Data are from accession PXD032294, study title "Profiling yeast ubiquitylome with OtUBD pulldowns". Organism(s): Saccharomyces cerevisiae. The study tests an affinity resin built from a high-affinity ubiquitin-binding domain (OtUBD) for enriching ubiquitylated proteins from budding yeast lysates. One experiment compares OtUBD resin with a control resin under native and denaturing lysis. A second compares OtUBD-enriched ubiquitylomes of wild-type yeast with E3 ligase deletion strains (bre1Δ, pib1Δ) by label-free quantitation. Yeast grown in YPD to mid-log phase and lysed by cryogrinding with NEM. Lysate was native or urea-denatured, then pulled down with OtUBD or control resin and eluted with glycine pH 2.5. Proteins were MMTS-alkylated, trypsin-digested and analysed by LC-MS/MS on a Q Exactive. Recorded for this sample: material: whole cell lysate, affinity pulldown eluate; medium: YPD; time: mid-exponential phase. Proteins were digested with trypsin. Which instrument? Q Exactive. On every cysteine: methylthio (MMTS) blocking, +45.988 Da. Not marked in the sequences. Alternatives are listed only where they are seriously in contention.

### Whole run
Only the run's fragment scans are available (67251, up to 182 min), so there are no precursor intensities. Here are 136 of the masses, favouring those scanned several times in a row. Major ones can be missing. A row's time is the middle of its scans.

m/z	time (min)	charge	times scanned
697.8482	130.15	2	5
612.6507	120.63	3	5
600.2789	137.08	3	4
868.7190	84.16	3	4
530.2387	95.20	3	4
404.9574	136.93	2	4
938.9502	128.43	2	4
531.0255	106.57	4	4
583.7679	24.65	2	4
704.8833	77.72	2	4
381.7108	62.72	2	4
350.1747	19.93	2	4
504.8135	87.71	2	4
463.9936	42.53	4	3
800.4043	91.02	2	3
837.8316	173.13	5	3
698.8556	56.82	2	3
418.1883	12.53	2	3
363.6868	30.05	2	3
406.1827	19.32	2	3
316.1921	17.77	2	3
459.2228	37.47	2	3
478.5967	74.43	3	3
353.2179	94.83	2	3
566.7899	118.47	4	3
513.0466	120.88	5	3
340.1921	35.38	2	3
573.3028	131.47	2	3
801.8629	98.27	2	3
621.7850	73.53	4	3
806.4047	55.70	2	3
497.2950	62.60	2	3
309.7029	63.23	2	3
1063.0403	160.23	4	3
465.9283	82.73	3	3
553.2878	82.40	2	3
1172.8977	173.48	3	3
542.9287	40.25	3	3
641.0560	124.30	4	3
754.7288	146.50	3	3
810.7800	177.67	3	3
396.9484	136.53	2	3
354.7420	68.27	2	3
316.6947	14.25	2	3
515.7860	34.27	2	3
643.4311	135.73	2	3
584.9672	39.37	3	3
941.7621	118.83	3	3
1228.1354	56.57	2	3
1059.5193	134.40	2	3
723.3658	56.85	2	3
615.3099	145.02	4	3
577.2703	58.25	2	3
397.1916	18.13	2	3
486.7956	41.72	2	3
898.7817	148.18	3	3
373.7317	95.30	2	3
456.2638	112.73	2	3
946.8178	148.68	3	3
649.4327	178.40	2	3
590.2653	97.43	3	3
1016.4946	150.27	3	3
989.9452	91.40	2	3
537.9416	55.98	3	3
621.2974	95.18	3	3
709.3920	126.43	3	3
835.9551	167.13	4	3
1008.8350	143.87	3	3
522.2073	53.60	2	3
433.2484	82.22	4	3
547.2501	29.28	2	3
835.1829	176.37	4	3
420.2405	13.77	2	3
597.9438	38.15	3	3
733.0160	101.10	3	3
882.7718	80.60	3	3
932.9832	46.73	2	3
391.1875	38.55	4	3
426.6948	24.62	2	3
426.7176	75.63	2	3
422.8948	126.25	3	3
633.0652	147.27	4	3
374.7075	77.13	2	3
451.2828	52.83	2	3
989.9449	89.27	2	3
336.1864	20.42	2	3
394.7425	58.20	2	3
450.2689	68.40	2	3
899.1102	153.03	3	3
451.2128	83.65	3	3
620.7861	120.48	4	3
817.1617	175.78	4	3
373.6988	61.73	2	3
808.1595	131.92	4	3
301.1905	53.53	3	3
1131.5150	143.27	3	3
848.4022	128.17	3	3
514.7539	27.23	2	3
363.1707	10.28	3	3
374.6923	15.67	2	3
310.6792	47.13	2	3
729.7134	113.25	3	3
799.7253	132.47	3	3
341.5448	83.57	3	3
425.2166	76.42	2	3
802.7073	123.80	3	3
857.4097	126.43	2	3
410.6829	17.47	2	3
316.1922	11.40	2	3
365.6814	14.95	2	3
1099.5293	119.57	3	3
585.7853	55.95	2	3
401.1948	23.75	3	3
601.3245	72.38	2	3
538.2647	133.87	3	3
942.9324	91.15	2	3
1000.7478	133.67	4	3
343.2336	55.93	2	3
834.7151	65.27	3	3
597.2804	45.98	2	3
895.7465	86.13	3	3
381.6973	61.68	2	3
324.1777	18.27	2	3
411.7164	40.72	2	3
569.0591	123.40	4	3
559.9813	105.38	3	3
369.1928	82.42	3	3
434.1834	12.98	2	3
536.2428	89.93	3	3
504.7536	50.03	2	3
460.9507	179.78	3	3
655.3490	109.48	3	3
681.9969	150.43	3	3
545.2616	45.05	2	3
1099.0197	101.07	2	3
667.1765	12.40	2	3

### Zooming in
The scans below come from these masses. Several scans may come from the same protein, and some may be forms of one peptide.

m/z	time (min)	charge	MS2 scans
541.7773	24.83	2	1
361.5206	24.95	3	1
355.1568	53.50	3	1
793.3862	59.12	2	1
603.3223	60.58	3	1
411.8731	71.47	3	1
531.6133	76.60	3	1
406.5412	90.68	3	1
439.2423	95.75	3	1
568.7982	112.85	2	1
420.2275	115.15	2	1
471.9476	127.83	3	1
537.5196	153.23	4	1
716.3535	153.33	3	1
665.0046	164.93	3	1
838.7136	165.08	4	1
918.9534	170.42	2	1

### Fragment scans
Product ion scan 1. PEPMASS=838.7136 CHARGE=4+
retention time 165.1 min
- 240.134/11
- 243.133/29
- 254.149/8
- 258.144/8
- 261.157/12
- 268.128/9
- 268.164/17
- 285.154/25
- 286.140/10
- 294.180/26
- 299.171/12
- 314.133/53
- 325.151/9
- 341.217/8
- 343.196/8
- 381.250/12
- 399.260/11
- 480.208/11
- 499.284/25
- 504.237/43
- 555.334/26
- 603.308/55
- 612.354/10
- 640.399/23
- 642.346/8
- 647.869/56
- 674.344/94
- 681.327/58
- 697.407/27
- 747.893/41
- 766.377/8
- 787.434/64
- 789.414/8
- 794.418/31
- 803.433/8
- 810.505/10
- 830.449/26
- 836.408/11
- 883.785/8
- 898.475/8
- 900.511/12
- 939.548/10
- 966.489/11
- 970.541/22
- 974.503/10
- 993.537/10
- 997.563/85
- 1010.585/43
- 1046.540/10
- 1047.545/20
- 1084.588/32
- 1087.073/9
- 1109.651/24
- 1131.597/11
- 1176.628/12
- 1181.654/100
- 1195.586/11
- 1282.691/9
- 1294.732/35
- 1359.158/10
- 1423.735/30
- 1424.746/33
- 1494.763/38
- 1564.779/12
Labelled peaks: 681.327 y6, 794.418 y7 +I, 966.489 y9 +TA, 1176.628 y11 +PL, 1087.073 b19++
Matches:
  LAVNLVPFPRLHFFMVGYAPLTAIGSQSFR isolated at M+3 (toss-up)
From: Tubulin beta chain (TUB2, P02557), if the peptide is right

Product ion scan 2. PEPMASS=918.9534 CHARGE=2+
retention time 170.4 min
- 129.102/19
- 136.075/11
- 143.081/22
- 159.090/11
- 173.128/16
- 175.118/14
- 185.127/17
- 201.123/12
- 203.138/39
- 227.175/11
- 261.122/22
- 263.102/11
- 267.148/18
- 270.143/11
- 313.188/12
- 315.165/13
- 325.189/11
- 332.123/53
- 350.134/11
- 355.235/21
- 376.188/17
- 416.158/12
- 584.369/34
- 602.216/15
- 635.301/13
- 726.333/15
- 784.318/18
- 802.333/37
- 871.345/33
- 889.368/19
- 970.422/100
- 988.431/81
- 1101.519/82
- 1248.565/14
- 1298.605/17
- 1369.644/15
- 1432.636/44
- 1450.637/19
Labelled peaks: 203.138 y2 +AL, 416.158 b3 +DHY, 602.216 b5 +GE, 802.333 b7 +SI, 889.368 b8 +S, 988.431 b9 +V, 1101.519 b10 +L, 1248.565 b11 +F, 1450.637 b13 +DS, 185.127 y2-H2O, 784.318 b7-H2O, 871.345 b8-H2O, 970.422 b9-H2O, 1432.636 b13-H2O, 143.081 internal AA, 173.128 internal SI-CO, 201.123 internal SI, 263.102 internal FD, 332.123 internal YGE-H2O, 350.134 internal YGE, 376.188 internal LFD, 136.075 imm Y
Matches:
  DHYGESISVLFDSLAAL (near certain)
From: Ribose-phosphate pyrophosphokinase 1 (PRS1, P32895)

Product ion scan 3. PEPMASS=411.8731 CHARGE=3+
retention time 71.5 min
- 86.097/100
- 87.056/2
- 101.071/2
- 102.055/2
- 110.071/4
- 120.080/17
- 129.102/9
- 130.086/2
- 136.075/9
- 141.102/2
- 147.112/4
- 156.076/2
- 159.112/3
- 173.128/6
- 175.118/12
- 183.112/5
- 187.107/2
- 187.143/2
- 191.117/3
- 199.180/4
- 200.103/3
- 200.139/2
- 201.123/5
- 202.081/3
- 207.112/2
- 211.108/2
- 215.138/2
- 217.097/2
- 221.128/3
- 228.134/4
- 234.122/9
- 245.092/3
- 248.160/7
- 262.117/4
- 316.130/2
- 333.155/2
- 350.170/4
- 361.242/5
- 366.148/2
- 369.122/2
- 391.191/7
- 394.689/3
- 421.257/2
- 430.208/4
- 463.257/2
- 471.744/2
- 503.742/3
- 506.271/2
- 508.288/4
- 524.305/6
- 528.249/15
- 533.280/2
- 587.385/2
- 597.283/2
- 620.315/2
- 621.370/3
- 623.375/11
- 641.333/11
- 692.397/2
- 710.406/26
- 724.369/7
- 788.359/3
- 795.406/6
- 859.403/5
Labelled peaks: 175.118 y1 +R, 391.191 y3 +TD, 528.249 y4 +H, 641.333 y5 +I, 788.359 y6 +M[Oxidation], 394.689 y6++, 859.403 y7 +A, 430.208 y7++, 503.742 y8++ +F, 228.134 b2 +IN, 724.369 y6-CH4SO, 795.406 y7-CH4SO, 471.744 y8-CH4SO++, 211.108 b2-NH3, 200.139 a2, 234.122 internal NF-CO, 262.117 internal NF, 333.155 internal NFA, 366.148 internal FAM[Oxidation], 86.097 imm L/I, 87.056 imm N, 110.071 imm H, 120.080 imm F
Matches:
  INFAM[Oxidation]IHTDR (near certain)
From: Ribose-phosphate pyrophosphokinase 1 (PRS1, P32895)

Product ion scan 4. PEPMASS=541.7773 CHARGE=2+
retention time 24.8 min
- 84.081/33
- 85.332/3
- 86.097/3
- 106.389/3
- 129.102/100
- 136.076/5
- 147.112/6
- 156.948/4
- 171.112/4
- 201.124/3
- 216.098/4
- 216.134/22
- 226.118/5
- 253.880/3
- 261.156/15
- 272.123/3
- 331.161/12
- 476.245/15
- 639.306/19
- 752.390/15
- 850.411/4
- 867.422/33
Labelled peaks: 147.112 y1 +K, 261.156 y2 +N, 476.245 y4 +SQ, 639.306 y5 +Y, 752.390 y6 +L, 867.422 y7 +D, 216.134 b2 +SK, 331.161 b3 +D, 129.102 y1-H2O, 216.098 internal SQ, 84.081 imm K-NH3, 86.097 imm L/I, 136.076 imm Y
Matches:
  SKDLYSQNK (near certain)
From: Ribose-phosphate pyrophosphokinase 1 (PRS1, P32895)

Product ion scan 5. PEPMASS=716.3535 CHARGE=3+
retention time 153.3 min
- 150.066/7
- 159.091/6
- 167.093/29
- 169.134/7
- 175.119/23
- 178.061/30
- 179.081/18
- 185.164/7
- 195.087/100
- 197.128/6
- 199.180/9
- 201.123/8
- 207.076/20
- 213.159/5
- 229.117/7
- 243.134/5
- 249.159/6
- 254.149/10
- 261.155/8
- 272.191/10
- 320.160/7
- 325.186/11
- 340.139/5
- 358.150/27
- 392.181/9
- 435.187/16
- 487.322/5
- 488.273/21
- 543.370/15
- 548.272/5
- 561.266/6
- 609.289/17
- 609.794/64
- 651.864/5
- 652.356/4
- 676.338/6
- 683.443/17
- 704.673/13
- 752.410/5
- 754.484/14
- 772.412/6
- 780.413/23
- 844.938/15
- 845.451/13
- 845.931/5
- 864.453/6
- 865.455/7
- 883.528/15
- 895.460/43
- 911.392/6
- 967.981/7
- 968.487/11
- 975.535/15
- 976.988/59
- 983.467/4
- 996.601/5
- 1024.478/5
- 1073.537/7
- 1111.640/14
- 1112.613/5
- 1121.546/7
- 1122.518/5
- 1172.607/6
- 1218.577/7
Labelled peaks: 175.119 y1 +R, 543.370 y4 +VIR, 272.191 y4++, 975.535 y8, 488.273 y8++, 651.864 y11++ +LVD, 780.413 y14++ +GAE, 844.938 y15++ +E, 895.460 y16++ +T, 976.988 y17++ +Y, 195.087 b2 +GH, 358.150 b3 +Y, 772.412 y6-NH3, 1073.537 y9-NH3, 1172.607 y10-NH3, 967.981 y17-H2O++, 968.487 y17-NH3++, 340.139 b3-H2O, 167.093 a2, 185.164 internal LV-CO, 213.159 internal LV, 243.134 internal EL
Matches:
  GHYTEGAELVDSVMDVIRR (very likely)
From: Tubulin beta chain (TUB2, P02557)

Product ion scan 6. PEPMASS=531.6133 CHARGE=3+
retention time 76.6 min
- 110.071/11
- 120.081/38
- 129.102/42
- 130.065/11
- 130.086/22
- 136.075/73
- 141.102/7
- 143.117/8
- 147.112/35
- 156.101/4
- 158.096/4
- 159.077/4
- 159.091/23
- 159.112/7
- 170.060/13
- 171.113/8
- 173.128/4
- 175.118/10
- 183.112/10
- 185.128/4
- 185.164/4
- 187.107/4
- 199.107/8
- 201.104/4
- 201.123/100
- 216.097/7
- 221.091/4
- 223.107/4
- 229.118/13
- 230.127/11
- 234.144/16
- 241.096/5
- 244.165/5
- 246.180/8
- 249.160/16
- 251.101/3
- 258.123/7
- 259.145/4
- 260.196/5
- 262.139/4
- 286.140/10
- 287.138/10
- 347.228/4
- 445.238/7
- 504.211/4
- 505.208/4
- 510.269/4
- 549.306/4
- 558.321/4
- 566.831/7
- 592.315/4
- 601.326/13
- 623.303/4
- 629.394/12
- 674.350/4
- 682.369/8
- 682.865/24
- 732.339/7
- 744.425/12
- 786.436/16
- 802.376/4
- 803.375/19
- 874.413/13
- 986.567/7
Labelled peaks: 147.112 y1 +K, 260.196 y2 +L, 629.394 y5 +LQQ, 744.425 y6 +D, 986.567 y8 +NK, 601.326 y10++ +SQ, 682.865 y11++ +Y, 229.118 b2 +DL, 129.102 y1-H2O, 130.086 y1-NH3, 549.306 y9-NH3++, 592.315 y10-H2O++, 674.350 y11-NH3++, 201.123 a2, 216.097 internal SQ, 223.107 internal YS-CO, 251.101 internal YS, 136.075 imm Y
Matches:
  DLYSQNKDLQQLK (near certain)
From: Ribose-phosphate pyrophosphokinase 1 (PRS1, P32895)

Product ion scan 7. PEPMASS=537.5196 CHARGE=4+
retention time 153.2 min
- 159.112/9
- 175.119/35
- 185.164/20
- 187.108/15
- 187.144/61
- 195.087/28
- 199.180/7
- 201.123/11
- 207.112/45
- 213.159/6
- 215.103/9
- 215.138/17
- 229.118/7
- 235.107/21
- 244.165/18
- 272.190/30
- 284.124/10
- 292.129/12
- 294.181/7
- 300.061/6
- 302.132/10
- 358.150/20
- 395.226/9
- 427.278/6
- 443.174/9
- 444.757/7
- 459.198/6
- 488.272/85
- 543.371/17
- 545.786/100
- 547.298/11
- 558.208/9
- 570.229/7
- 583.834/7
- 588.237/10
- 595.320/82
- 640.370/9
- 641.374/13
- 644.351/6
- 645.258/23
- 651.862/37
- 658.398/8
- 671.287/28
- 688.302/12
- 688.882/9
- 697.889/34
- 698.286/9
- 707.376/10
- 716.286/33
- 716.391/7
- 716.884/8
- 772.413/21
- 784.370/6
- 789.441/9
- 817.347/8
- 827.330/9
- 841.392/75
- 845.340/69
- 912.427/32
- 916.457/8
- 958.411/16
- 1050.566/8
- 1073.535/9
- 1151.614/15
Same neutral mass as scan 5, at another charge and at about the same time. Shared peaks include scan 5's b2, b3, y1, y4, y4++, y8++ and y11++.
Labelled peaks: 175.119 y1 +R, 543.371 y4 +VIR, 272.190 y4++, 658.398 y5 +D, 789.441 y6 +M, 395.226 y6++, 444.757 y7++ +V, 488.272 y8++ +S, 545.786 y9++ +D, 595.320 y10++ +V, 651.862 y11++ +L, 195.087 b2 +GH, 358.150 b3 +Y, 459.198 b4 +T, 588.237 b5 +E, 645.258 b6 +G, 845.340 b8 +AE, 427.278 y3-NH3, 641.374 y5-NH3, 772.413 y6-NH3, 1073.535 y9-NH3, 707.376 y12-H2O++, 570.229 b5-H2O, 698.286 b7-H2O, 827.330 b8-H2O, 817.347 a8, 159.112 internal SV-CO, 185.164 internal LV-CO, 187.108 internal SV, 213.159 internal LV, 215.103 internal VD, 284.124 internal VDS-H2O, 302.132 internal VDS
Matches:
  GHYTEGAELVDSVMDVIRR (near certain)
From: Tubulin beta chain (TUB2, P02557)

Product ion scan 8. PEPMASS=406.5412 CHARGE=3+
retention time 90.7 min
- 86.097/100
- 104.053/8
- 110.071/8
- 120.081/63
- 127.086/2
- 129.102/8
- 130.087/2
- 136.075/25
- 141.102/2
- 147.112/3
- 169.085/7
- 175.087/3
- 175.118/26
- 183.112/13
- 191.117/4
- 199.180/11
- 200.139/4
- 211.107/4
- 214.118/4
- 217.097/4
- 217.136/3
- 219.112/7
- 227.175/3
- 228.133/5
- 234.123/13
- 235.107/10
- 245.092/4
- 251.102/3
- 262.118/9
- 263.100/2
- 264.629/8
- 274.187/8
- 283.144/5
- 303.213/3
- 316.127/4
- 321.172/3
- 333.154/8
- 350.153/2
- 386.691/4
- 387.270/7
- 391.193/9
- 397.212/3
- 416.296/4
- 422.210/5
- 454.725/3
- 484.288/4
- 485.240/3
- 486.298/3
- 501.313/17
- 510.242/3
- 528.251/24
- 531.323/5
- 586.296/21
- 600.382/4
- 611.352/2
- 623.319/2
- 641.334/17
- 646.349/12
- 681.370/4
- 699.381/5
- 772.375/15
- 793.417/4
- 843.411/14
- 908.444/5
Compared with scan 3, the neutral mass is about 16.00 Da lighter. The peaks in common include scan 3's b2, y1, y3, y4 and y5. Moved by the same mass, divided by the ion's charge: that scan's y6 to 772.375, y6++ to 386.691, y7 to 843.411, y7++ to 422.210.
Labelled peaks: 175.118 y1 +R, 391.193 y3 +TD, 528.251 y4 +H, 264.629 y4++, 641.334 y5 +I, 321.172 y5++, 772.375 y6 +M, 386.691 y6++, 843.411 y7 +A, 422.210 y7++, 228.133 b2 +IN, 510.242 y4-H2O, 623.319 y5-H2O, 211.107 b2-NH3, 200.139 a2, 191.117 internal FA-CO, 219.112 internal FA, 234.123 internal NF-CO, 262.118 internal NF, 333.154 internal NFA, 350.153 internal FAM, 86.097 imm L/I, 104.053 imm M, 110.071 imm H, 120.081 imm F
Matches:
  INFAMIHTDR (near certain)
From: Ribose-phosphate pyrophosphokinase 1 (PRS1, P32895)

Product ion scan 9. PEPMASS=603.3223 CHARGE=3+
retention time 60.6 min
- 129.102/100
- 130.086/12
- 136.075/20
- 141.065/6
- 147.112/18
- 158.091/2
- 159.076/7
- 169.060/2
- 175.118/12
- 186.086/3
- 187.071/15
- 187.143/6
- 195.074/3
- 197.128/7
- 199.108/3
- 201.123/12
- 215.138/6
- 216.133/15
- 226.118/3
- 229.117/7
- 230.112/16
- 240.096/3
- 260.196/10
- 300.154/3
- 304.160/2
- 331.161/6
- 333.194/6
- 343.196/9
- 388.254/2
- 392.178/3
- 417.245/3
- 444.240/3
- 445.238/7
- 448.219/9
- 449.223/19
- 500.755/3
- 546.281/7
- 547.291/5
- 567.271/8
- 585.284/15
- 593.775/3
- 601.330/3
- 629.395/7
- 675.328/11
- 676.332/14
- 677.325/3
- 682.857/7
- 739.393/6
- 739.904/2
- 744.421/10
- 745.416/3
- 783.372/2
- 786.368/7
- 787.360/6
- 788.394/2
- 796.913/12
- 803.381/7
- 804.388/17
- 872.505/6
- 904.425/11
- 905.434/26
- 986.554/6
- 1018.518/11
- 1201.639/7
Relative to scan 6, this peptide measures about 215.13 Da heavier. The peaks in common include scan 6's y1, y2, y5, y6, y8, y10++ and y11++. Shifted by that mass: that scan's b2 to 444.240 (b4 here).
Labelled peaks: 147.112 y1 +K, 260.196 y2 +L, 388.254 y3 +Q, 629.395 y5 +LQ, 744.421 y6 +D, 872.505 y7 +K, 986.554 y8 +N, 1201.639 y10 +SQ, 601.330 y10++, 682.857 y11++ +Y, 739.393 y12++ +L, 796.913 y13++ +D, 216.133 b2 +SK, 331.161 b3 +D, 444.240 b4 +L, 304.160 b5++ +Y, 129.102 y1-H2O, 130.086 y1-NH3, 788.394 y13-NH3++, 199.108 b2-NH3, 676.332 b6-H2O, 804.388 b7-H2O, 392.178 internal DLY, 136.075 imm Y
Matches:
  SKDLYSQNKDLQQLK (near certain)
From: Ribose-phosphate pyrophosphokinase 1 (PRS1, P32895)

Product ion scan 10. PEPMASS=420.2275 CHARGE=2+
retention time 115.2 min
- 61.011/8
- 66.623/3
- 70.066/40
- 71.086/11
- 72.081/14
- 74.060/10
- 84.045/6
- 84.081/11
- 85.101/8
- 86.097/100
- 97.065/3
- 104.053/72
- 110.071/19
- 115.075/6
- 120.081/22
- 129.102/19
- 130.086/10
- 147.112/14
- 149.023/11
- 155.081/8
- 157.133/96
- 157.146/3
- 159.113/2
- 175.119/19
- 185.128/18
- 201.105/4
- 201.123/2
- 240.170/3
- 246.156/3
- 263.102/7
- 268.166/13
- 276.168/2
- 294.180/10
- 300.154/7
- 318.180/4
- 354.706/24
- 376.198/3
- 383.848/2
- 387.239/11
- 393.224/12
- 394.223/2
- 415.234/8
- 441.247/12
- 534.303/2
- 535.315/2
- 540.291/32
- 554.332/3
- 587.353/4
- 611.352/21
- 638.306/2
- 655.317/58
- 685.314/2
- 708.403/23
Labelled peaks: 147.112 y1 +K, 294.180 y2 +F, 441.247 y3 +F, 554.332 y4 +I, 611.352 y5 +G, 708.403 y6 +P, 354.706 y6++, 129.102 y1-H2O, 130.086 y1-NH3, 276.168 y2-H2O, 201.105 a2, 155.081 internal PG, 268.166 internal PGI, 318.180 internal GIF, 415.234 internal PGIF, 70.066 imm P, 84.081 imm K-NH3, 86.097 imm L/I, 104.053 imm M, 120.081 imm F
Matches:
  MPGIFFK (near certain)
From: ER-derived vesicles protein ERV41 (ERV41, Q04651)

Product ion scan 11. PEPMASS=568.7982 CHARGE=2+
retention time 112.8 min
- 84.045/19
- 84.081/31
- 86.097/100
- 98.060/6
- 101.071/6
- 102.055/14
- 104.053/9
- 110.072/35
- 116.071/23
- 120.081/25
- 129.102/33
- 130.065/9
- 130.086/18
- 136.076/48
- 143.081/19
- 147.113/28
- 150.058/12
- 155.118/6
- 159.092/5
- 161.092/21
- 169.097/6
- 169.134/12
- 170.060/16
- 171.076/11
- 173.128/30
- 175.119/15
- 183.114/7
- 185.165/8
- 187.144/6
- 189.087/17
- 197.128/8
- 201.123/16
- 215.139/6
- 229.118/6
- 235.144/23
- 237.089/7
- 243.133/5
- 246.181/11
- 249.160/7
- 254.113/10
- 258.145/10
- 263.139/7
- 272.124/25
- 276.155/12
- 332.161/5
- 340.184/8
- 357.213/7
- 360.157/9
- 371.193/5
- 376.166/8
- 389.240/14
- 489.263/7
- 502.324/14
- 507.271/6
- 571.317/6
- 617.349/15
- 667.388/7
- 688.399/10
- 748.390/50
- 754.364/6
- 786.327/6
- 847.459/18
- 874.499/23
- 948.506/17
Labelled peaks: 147.113 y1 +K, 276.155 y2 +E, 389.240 y3 +L, 502.324 y4 +I, 617.349 y5 +D, 748.390 y6 +M, 847.459 y7 +V, 948.506 y8 +T, 189.087 b2 +ST, 129.102 y1-H2O, 130.086 y1-NH3, 258.145 y2-H2O, 171.076 b2-H2O, 272.124 b3-H2O, 371.193 b4-H2O, 161.092 a2, 332.161 internal TVM, 360.157 internal MDI, 84.045 imm E-H2O, 84.081 imm K-NH3, 86.097 imm L/I, 102.055 imm E, 104.053 imm M
Matches:
  STTVMDILEK (near certain)
From: Dimethyladenosine transferase (DIM1, P41819)

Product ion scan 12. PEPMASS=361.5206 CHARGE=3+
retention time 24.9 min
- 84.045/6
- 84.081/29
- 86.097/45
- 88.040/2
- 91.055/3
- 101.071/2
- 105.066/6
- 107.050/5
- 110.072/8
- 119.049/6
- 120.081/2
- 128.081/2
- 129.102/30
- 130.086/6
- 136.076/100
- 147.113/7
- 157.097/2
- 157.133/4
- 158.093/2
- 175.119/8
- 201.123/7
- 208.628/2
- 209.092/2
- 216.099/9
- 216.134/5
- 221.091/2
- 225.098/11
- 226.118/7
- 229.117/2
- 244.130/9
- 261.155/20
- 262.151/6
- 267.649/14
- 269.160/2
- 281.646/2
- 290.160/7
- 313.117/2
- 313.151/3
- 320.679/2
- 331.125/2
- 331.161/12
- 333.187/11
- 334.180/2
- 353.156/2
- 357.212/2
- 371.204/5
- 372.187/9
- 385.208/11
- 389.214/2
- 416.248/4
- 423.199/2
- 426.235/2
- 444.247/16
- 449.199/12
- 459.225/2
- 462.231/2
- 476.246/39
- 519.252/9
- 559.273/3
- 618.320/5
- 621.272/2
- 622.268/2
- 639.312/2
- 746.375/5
The same neutral mass as scan 4, at another charge and at about the same time. The peaks in common include scan 4's b2, b3, y1, y2, y4 and y5.
Labelled peaks: 147.113 y1 +K, 261.155 y2 +N, 389.214 y3 +Q, 476.246 y4 +S, 639.312 y5 +Y, 216.134 b2 +SK, 331.161 b3 +D, 444.247 b4 +L, 129.102 y1-H2O, 130.086 y1-NH3, 244.130 y2-NH3, 371.204 y3-H2O, 372.187 y3-NH3, 313.151 b3-H2O, 426.235 b4-H2O, 416.248 a4, 201.123 internal DL-CO, 216.099 internal SQ, 229.117 internal DL, 357.212 internal KDL, 84.045 imm Q-NH3, 84.081 imm K-NH3, 86.097 imm L/I, 88.040 imm D, 101.071 imm Q, 136.076 imm Y
Matches:
  SKDLYSQNK (near certain)
From: Ribose-phosphate pyrophosphokinase 1 (PRS1, P32895)

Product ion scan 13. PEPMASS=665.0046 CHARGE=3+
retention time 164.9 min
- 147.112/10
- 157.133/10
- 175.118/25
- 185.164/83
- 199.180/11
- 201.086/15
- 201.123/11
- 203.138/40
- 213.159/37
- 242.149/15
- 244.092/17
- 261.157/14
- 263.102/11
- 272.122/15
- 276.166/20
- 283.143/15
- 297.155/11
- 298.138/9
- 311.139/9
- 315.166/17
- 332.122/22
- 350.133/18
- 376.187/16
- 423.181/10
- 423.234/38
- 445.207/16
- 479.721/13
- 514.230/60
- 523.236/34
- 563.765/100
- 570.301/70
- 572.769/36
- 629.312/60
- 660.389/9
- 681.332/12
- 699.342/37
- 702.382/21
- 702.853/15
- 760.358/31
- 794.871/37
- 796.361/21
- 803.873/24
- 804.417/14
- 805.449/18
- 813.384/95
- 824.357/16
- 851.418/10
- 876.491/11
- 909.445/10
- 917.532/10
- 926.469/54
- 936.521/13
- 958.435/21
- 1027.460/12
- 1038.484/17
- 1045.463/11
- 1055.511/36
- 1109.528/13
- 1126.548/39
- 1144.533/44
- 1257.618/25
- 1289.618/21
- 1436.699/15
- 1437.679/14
Against scan 2, the neutral mass is about 156.10 Da heavier. Shared peaks include that scan's y2. Moved by the same mass: scan 2's b7 to 958.435 (b8 here), b8 to 1045.463 (b9 here), b9 to 1144.533 (b10 here), b10 to 1257.618 (b11 here).
Labelled peaks: 203.138 y2 +AL, 423.181 b7++, 958.435 b8 +I, 479.721 b8++, 1045.463 b9 +S, 523.236 b9++, 1144.533 b10 +V, 572.769 b10++, 1257.618 b11 +L, 629.312 b11++, 702.853 b12++ +F, 760.358 b13++ +D, 803.873 b14++ +S, 1027.460 b9-H2O, 514.230 b9-H2O++, 563.765 b10-H2O++, 794.871 b14-H2O++, 851.418 b15-H2O++, 332.122 internal YGE-H2O, 350.133 internal YGE, 376.187 internal LFD
Matches:
  RDHYGESISVLFDSLAAL (near certain)
From: Ribose-phosphate pyrophosphokinase 1 (PRS1, P32895)

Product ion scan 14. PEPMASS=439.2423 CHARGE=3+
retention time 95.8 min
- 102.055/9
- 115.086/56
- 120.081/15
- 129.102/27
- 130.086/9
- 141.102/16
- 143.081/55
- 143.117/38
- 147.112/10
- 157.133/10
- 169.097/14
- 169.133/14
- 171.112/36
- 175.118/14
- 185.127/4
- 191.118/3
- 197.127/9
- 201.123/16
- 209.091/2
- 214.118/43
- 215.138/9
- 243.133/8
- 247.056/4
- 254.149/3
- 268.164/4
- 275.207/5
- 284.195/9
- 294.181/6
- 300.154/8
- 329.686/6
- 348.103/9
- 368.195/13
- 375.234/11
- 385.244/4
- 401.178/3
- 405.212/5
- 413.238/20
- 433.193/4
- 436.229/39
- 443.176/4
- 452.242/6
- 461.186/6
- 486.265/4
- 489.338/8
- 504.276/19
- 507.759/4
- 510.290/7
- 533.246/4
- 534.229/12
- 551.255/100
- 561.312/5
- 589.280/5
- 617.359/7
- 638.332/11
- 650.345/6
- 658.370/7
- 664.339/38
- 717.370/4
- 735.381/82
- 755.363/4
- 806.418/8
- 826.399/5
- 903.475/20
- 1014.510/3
Labelled peaks: 147.112 y1 +K, 275.207 y2 +K, 489.338 y4 +TL, 638.332 y5 +C, 735.381 y6 +P, 368.195 y6++, 806.418 y7 +A, 903.475 y8 +P, 452.242 y8++, 171.112 b2 +LG, 284.195 b3 +I, 413.238 b4 +E, 510.290 b5 +P, 129.102 y1-H2O, 130.086 y1-NH3, 717.370 y6-H2O, 1014.510 y9-H2O, 507.759 y9-H2O++, 143.117 a2, 385.244 a4, 300.154 internal GIE, 348.103 internal PCT, 461.186 internal PCTL, 589.280 internal PCTLK, 102.055 imm E
Matches:
  LGIEPAPCTLKK (near certain)
From: Ribose-phosphate pyrophosphokinase 1 (PRS1, P32895)

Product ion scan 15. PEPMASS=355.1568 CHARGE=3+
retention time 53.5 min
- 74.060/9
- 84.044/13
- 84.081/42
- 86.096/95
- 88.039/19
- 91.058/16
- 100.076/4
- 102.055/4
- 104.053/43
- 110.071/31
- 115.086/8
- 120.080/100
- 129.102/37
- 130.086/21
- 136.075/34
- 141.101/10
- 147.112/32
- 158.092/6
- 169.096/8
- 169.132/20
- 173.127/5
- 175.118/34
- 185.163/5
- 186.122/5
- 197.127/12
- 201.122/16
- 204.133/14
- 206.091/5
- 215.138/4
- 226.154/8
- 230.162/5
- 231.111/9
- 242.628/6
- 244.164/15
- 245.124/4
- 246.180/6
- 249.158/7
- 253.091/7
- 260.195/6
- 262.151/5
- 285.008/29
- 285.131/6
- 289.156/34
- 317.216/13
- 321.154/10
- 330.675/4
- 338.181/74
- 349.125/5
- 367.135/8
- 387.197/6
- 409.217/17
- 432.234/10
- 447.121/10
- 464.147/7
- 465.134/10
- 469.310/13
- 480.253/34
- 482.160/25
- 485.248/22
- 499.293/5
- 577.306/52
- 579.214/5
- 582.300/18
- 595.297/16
Labelled peaks: 175.118 y1 +R, 338.181 y2 +Y, 485.248 y3 +F, 582.300 y4 +P, 367.135 b3 +DNH, 482.160 b4 +D, 579.214 b5 +P, 158.092 y1-NH3, 321.154 y2-NH3, 349.125 b3-H2O, 464.147 b4-H2O, 465.134 b4-NH3, 88.039 a1, 110.071 imm H, 120.080 imm F, 136.075 imm Y
Matches:
  DNHDPFYR (near certain)
From: Eukaryotic translation initiation factor 5 (TIF5, P38431)

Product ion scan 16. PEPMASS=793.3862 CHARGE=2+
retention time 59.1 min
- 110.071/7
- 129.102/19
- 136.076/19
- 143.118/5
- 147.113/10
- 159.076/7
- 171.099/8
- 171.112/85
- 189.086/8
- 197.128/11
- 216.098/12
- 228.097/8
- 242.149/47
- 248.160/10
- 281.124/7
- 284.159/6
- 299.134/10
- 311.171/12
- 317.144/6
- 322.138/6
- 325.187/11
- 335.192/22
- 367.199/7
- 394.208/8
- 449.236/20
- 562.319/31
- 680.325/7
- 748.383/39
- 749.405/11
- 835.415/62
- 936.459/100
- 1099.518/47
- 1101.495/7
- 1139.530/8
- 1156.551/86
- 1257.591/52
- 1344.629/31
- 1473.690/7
Labelled peaks: 147.113 y1 +K, 248.160 y2 +T, 335.192 y3 +S, 449.236 y4 +N, 562.319 y5 +L, 748.383 y7 +GE, 835.415 y8 +S, 936.459 y9 +T, 1099.518 y10 +Y, 1156.551 y11 +G, 1257.591 y12 +T, 1344.629 y13 +S, 171.112 b2 +IG, 242.149 b3 +A, 129.102 y1-H2O, 1139.530 y11-NH3, 311.171 b4-H2O, 143.118 a2, 159.076 internal AS, 189.086 internal ST, 216.098 internal GAS, 317.144 internal GAST, 322.138 internal TGY, 136.076 imm Y
Matches:
  IGASTGYTSGELNSTK (near certain)
From: SPS-sensor serine protease component SSY5 (SSY5, P47002)

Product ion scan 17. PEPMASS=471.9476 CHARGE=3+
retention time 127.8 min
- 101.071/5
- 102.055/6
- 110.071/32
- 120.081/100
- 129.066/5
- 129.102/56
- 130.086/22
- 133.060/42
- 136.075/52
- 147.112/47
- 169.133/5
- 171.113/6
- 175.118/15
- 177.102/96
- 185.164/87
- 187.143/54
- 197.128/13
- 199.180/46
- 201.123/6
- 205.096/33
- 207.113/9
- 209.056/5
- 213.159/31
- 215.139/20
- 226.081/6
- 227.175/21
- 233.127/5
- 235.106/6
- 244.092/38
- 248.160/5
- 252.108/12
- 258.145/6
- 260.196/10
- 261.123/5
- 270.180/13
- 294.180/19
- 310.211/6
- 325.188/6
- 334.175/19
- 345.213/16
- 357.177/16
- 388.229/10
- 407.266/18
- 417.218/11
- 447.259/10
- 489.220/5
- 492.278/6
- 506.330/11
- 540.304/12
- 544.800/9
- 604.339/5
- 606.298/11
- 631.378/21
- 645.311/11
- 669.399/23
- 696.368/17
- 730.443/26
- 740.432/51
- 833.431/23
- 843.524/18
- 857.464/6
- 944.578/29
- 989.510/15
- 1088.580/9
Labelled peaks: 147.112 y1 +K, 248.160 y2 +T, 345.213 y3 +P, 492.278 y4 +F, 696.368 y6 +GF, 833.431 y7 +H, 417.218 y7++, 989.510 y9 +GV, 1088.580 y10 +V, 544.800 y10++, 213.159 b2 +VL, 129.102 y1-H2O, 130.086 y1-NH3, 185.164 a2, 270.180 internal IVG, 489.220 internal HGFF, 110.071 imm H, 120.081 imm F
Matches:
  VLIVGVHGFFPTK (near certain)
From: Uncharacterized protein YML020W (YML020W, Q03722)
Likely also present: GFAYVLFK [z=2] - 205.096 b2, 294.180 y2, 407.266 y3, 506.330 y4, 669.399 y5, 740.432 y6

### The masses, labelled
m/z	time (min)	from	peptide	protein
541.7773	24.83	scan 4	SKDLYSQNK	PRS1
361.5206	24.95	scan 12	SKDLYSQNK	PRS1
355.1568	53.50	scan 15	DNHDPFYR	TIF5
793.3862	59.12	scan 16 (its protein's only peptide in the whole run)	IGASTGYTSGELNSTK	SSY5 (rests on one peptide)
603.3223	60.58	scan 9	SKDLYSQNKDLQQLK	PRS1
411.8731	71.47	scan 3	INFAM[Oxidation]IHTDR	PRS1
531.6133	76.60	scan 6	DLYSQNKDLQQLK	PRS1
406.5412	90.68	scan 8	INFAMIHTDR	PRS1
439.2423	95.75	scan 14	LGIEPAPCTLKK	PRS1
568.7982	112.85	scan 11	STTVMDILEK	DIM1
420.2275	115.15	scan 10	MPGIFFK	ERV41
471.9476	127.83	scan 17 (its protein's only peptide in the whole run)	VLIVGVHGFFPTK	YML020W (rests on one peptide)
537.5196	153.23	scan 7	GHYTEGAELVDSVMDVIRR	TUB2
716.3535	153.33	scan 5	GHYTEGAELVDSVMDVIRR	TUB2
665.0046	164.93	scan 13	RDHYGESISVLFDSLAAL	PRS1
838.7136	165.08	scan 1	LAVNLVPFPRLHFFMVGYAPLTAIGSQSFR isolated at M+3 (only a guess)	TUB2, if the peptide is right
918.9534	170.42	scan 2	DHYGESISVLFDSLAAL	PRS1

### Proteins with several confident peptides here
- Scans 2, 3, 4, 6, 8, 9, 12, 13 and 14: 7 peptides of Ribose-phosphate pyrophosphokinase 1 (PRS1, P32895). These scans cover residues 23-34, 187-196, 199-213 and 410-427 of its 427 residues.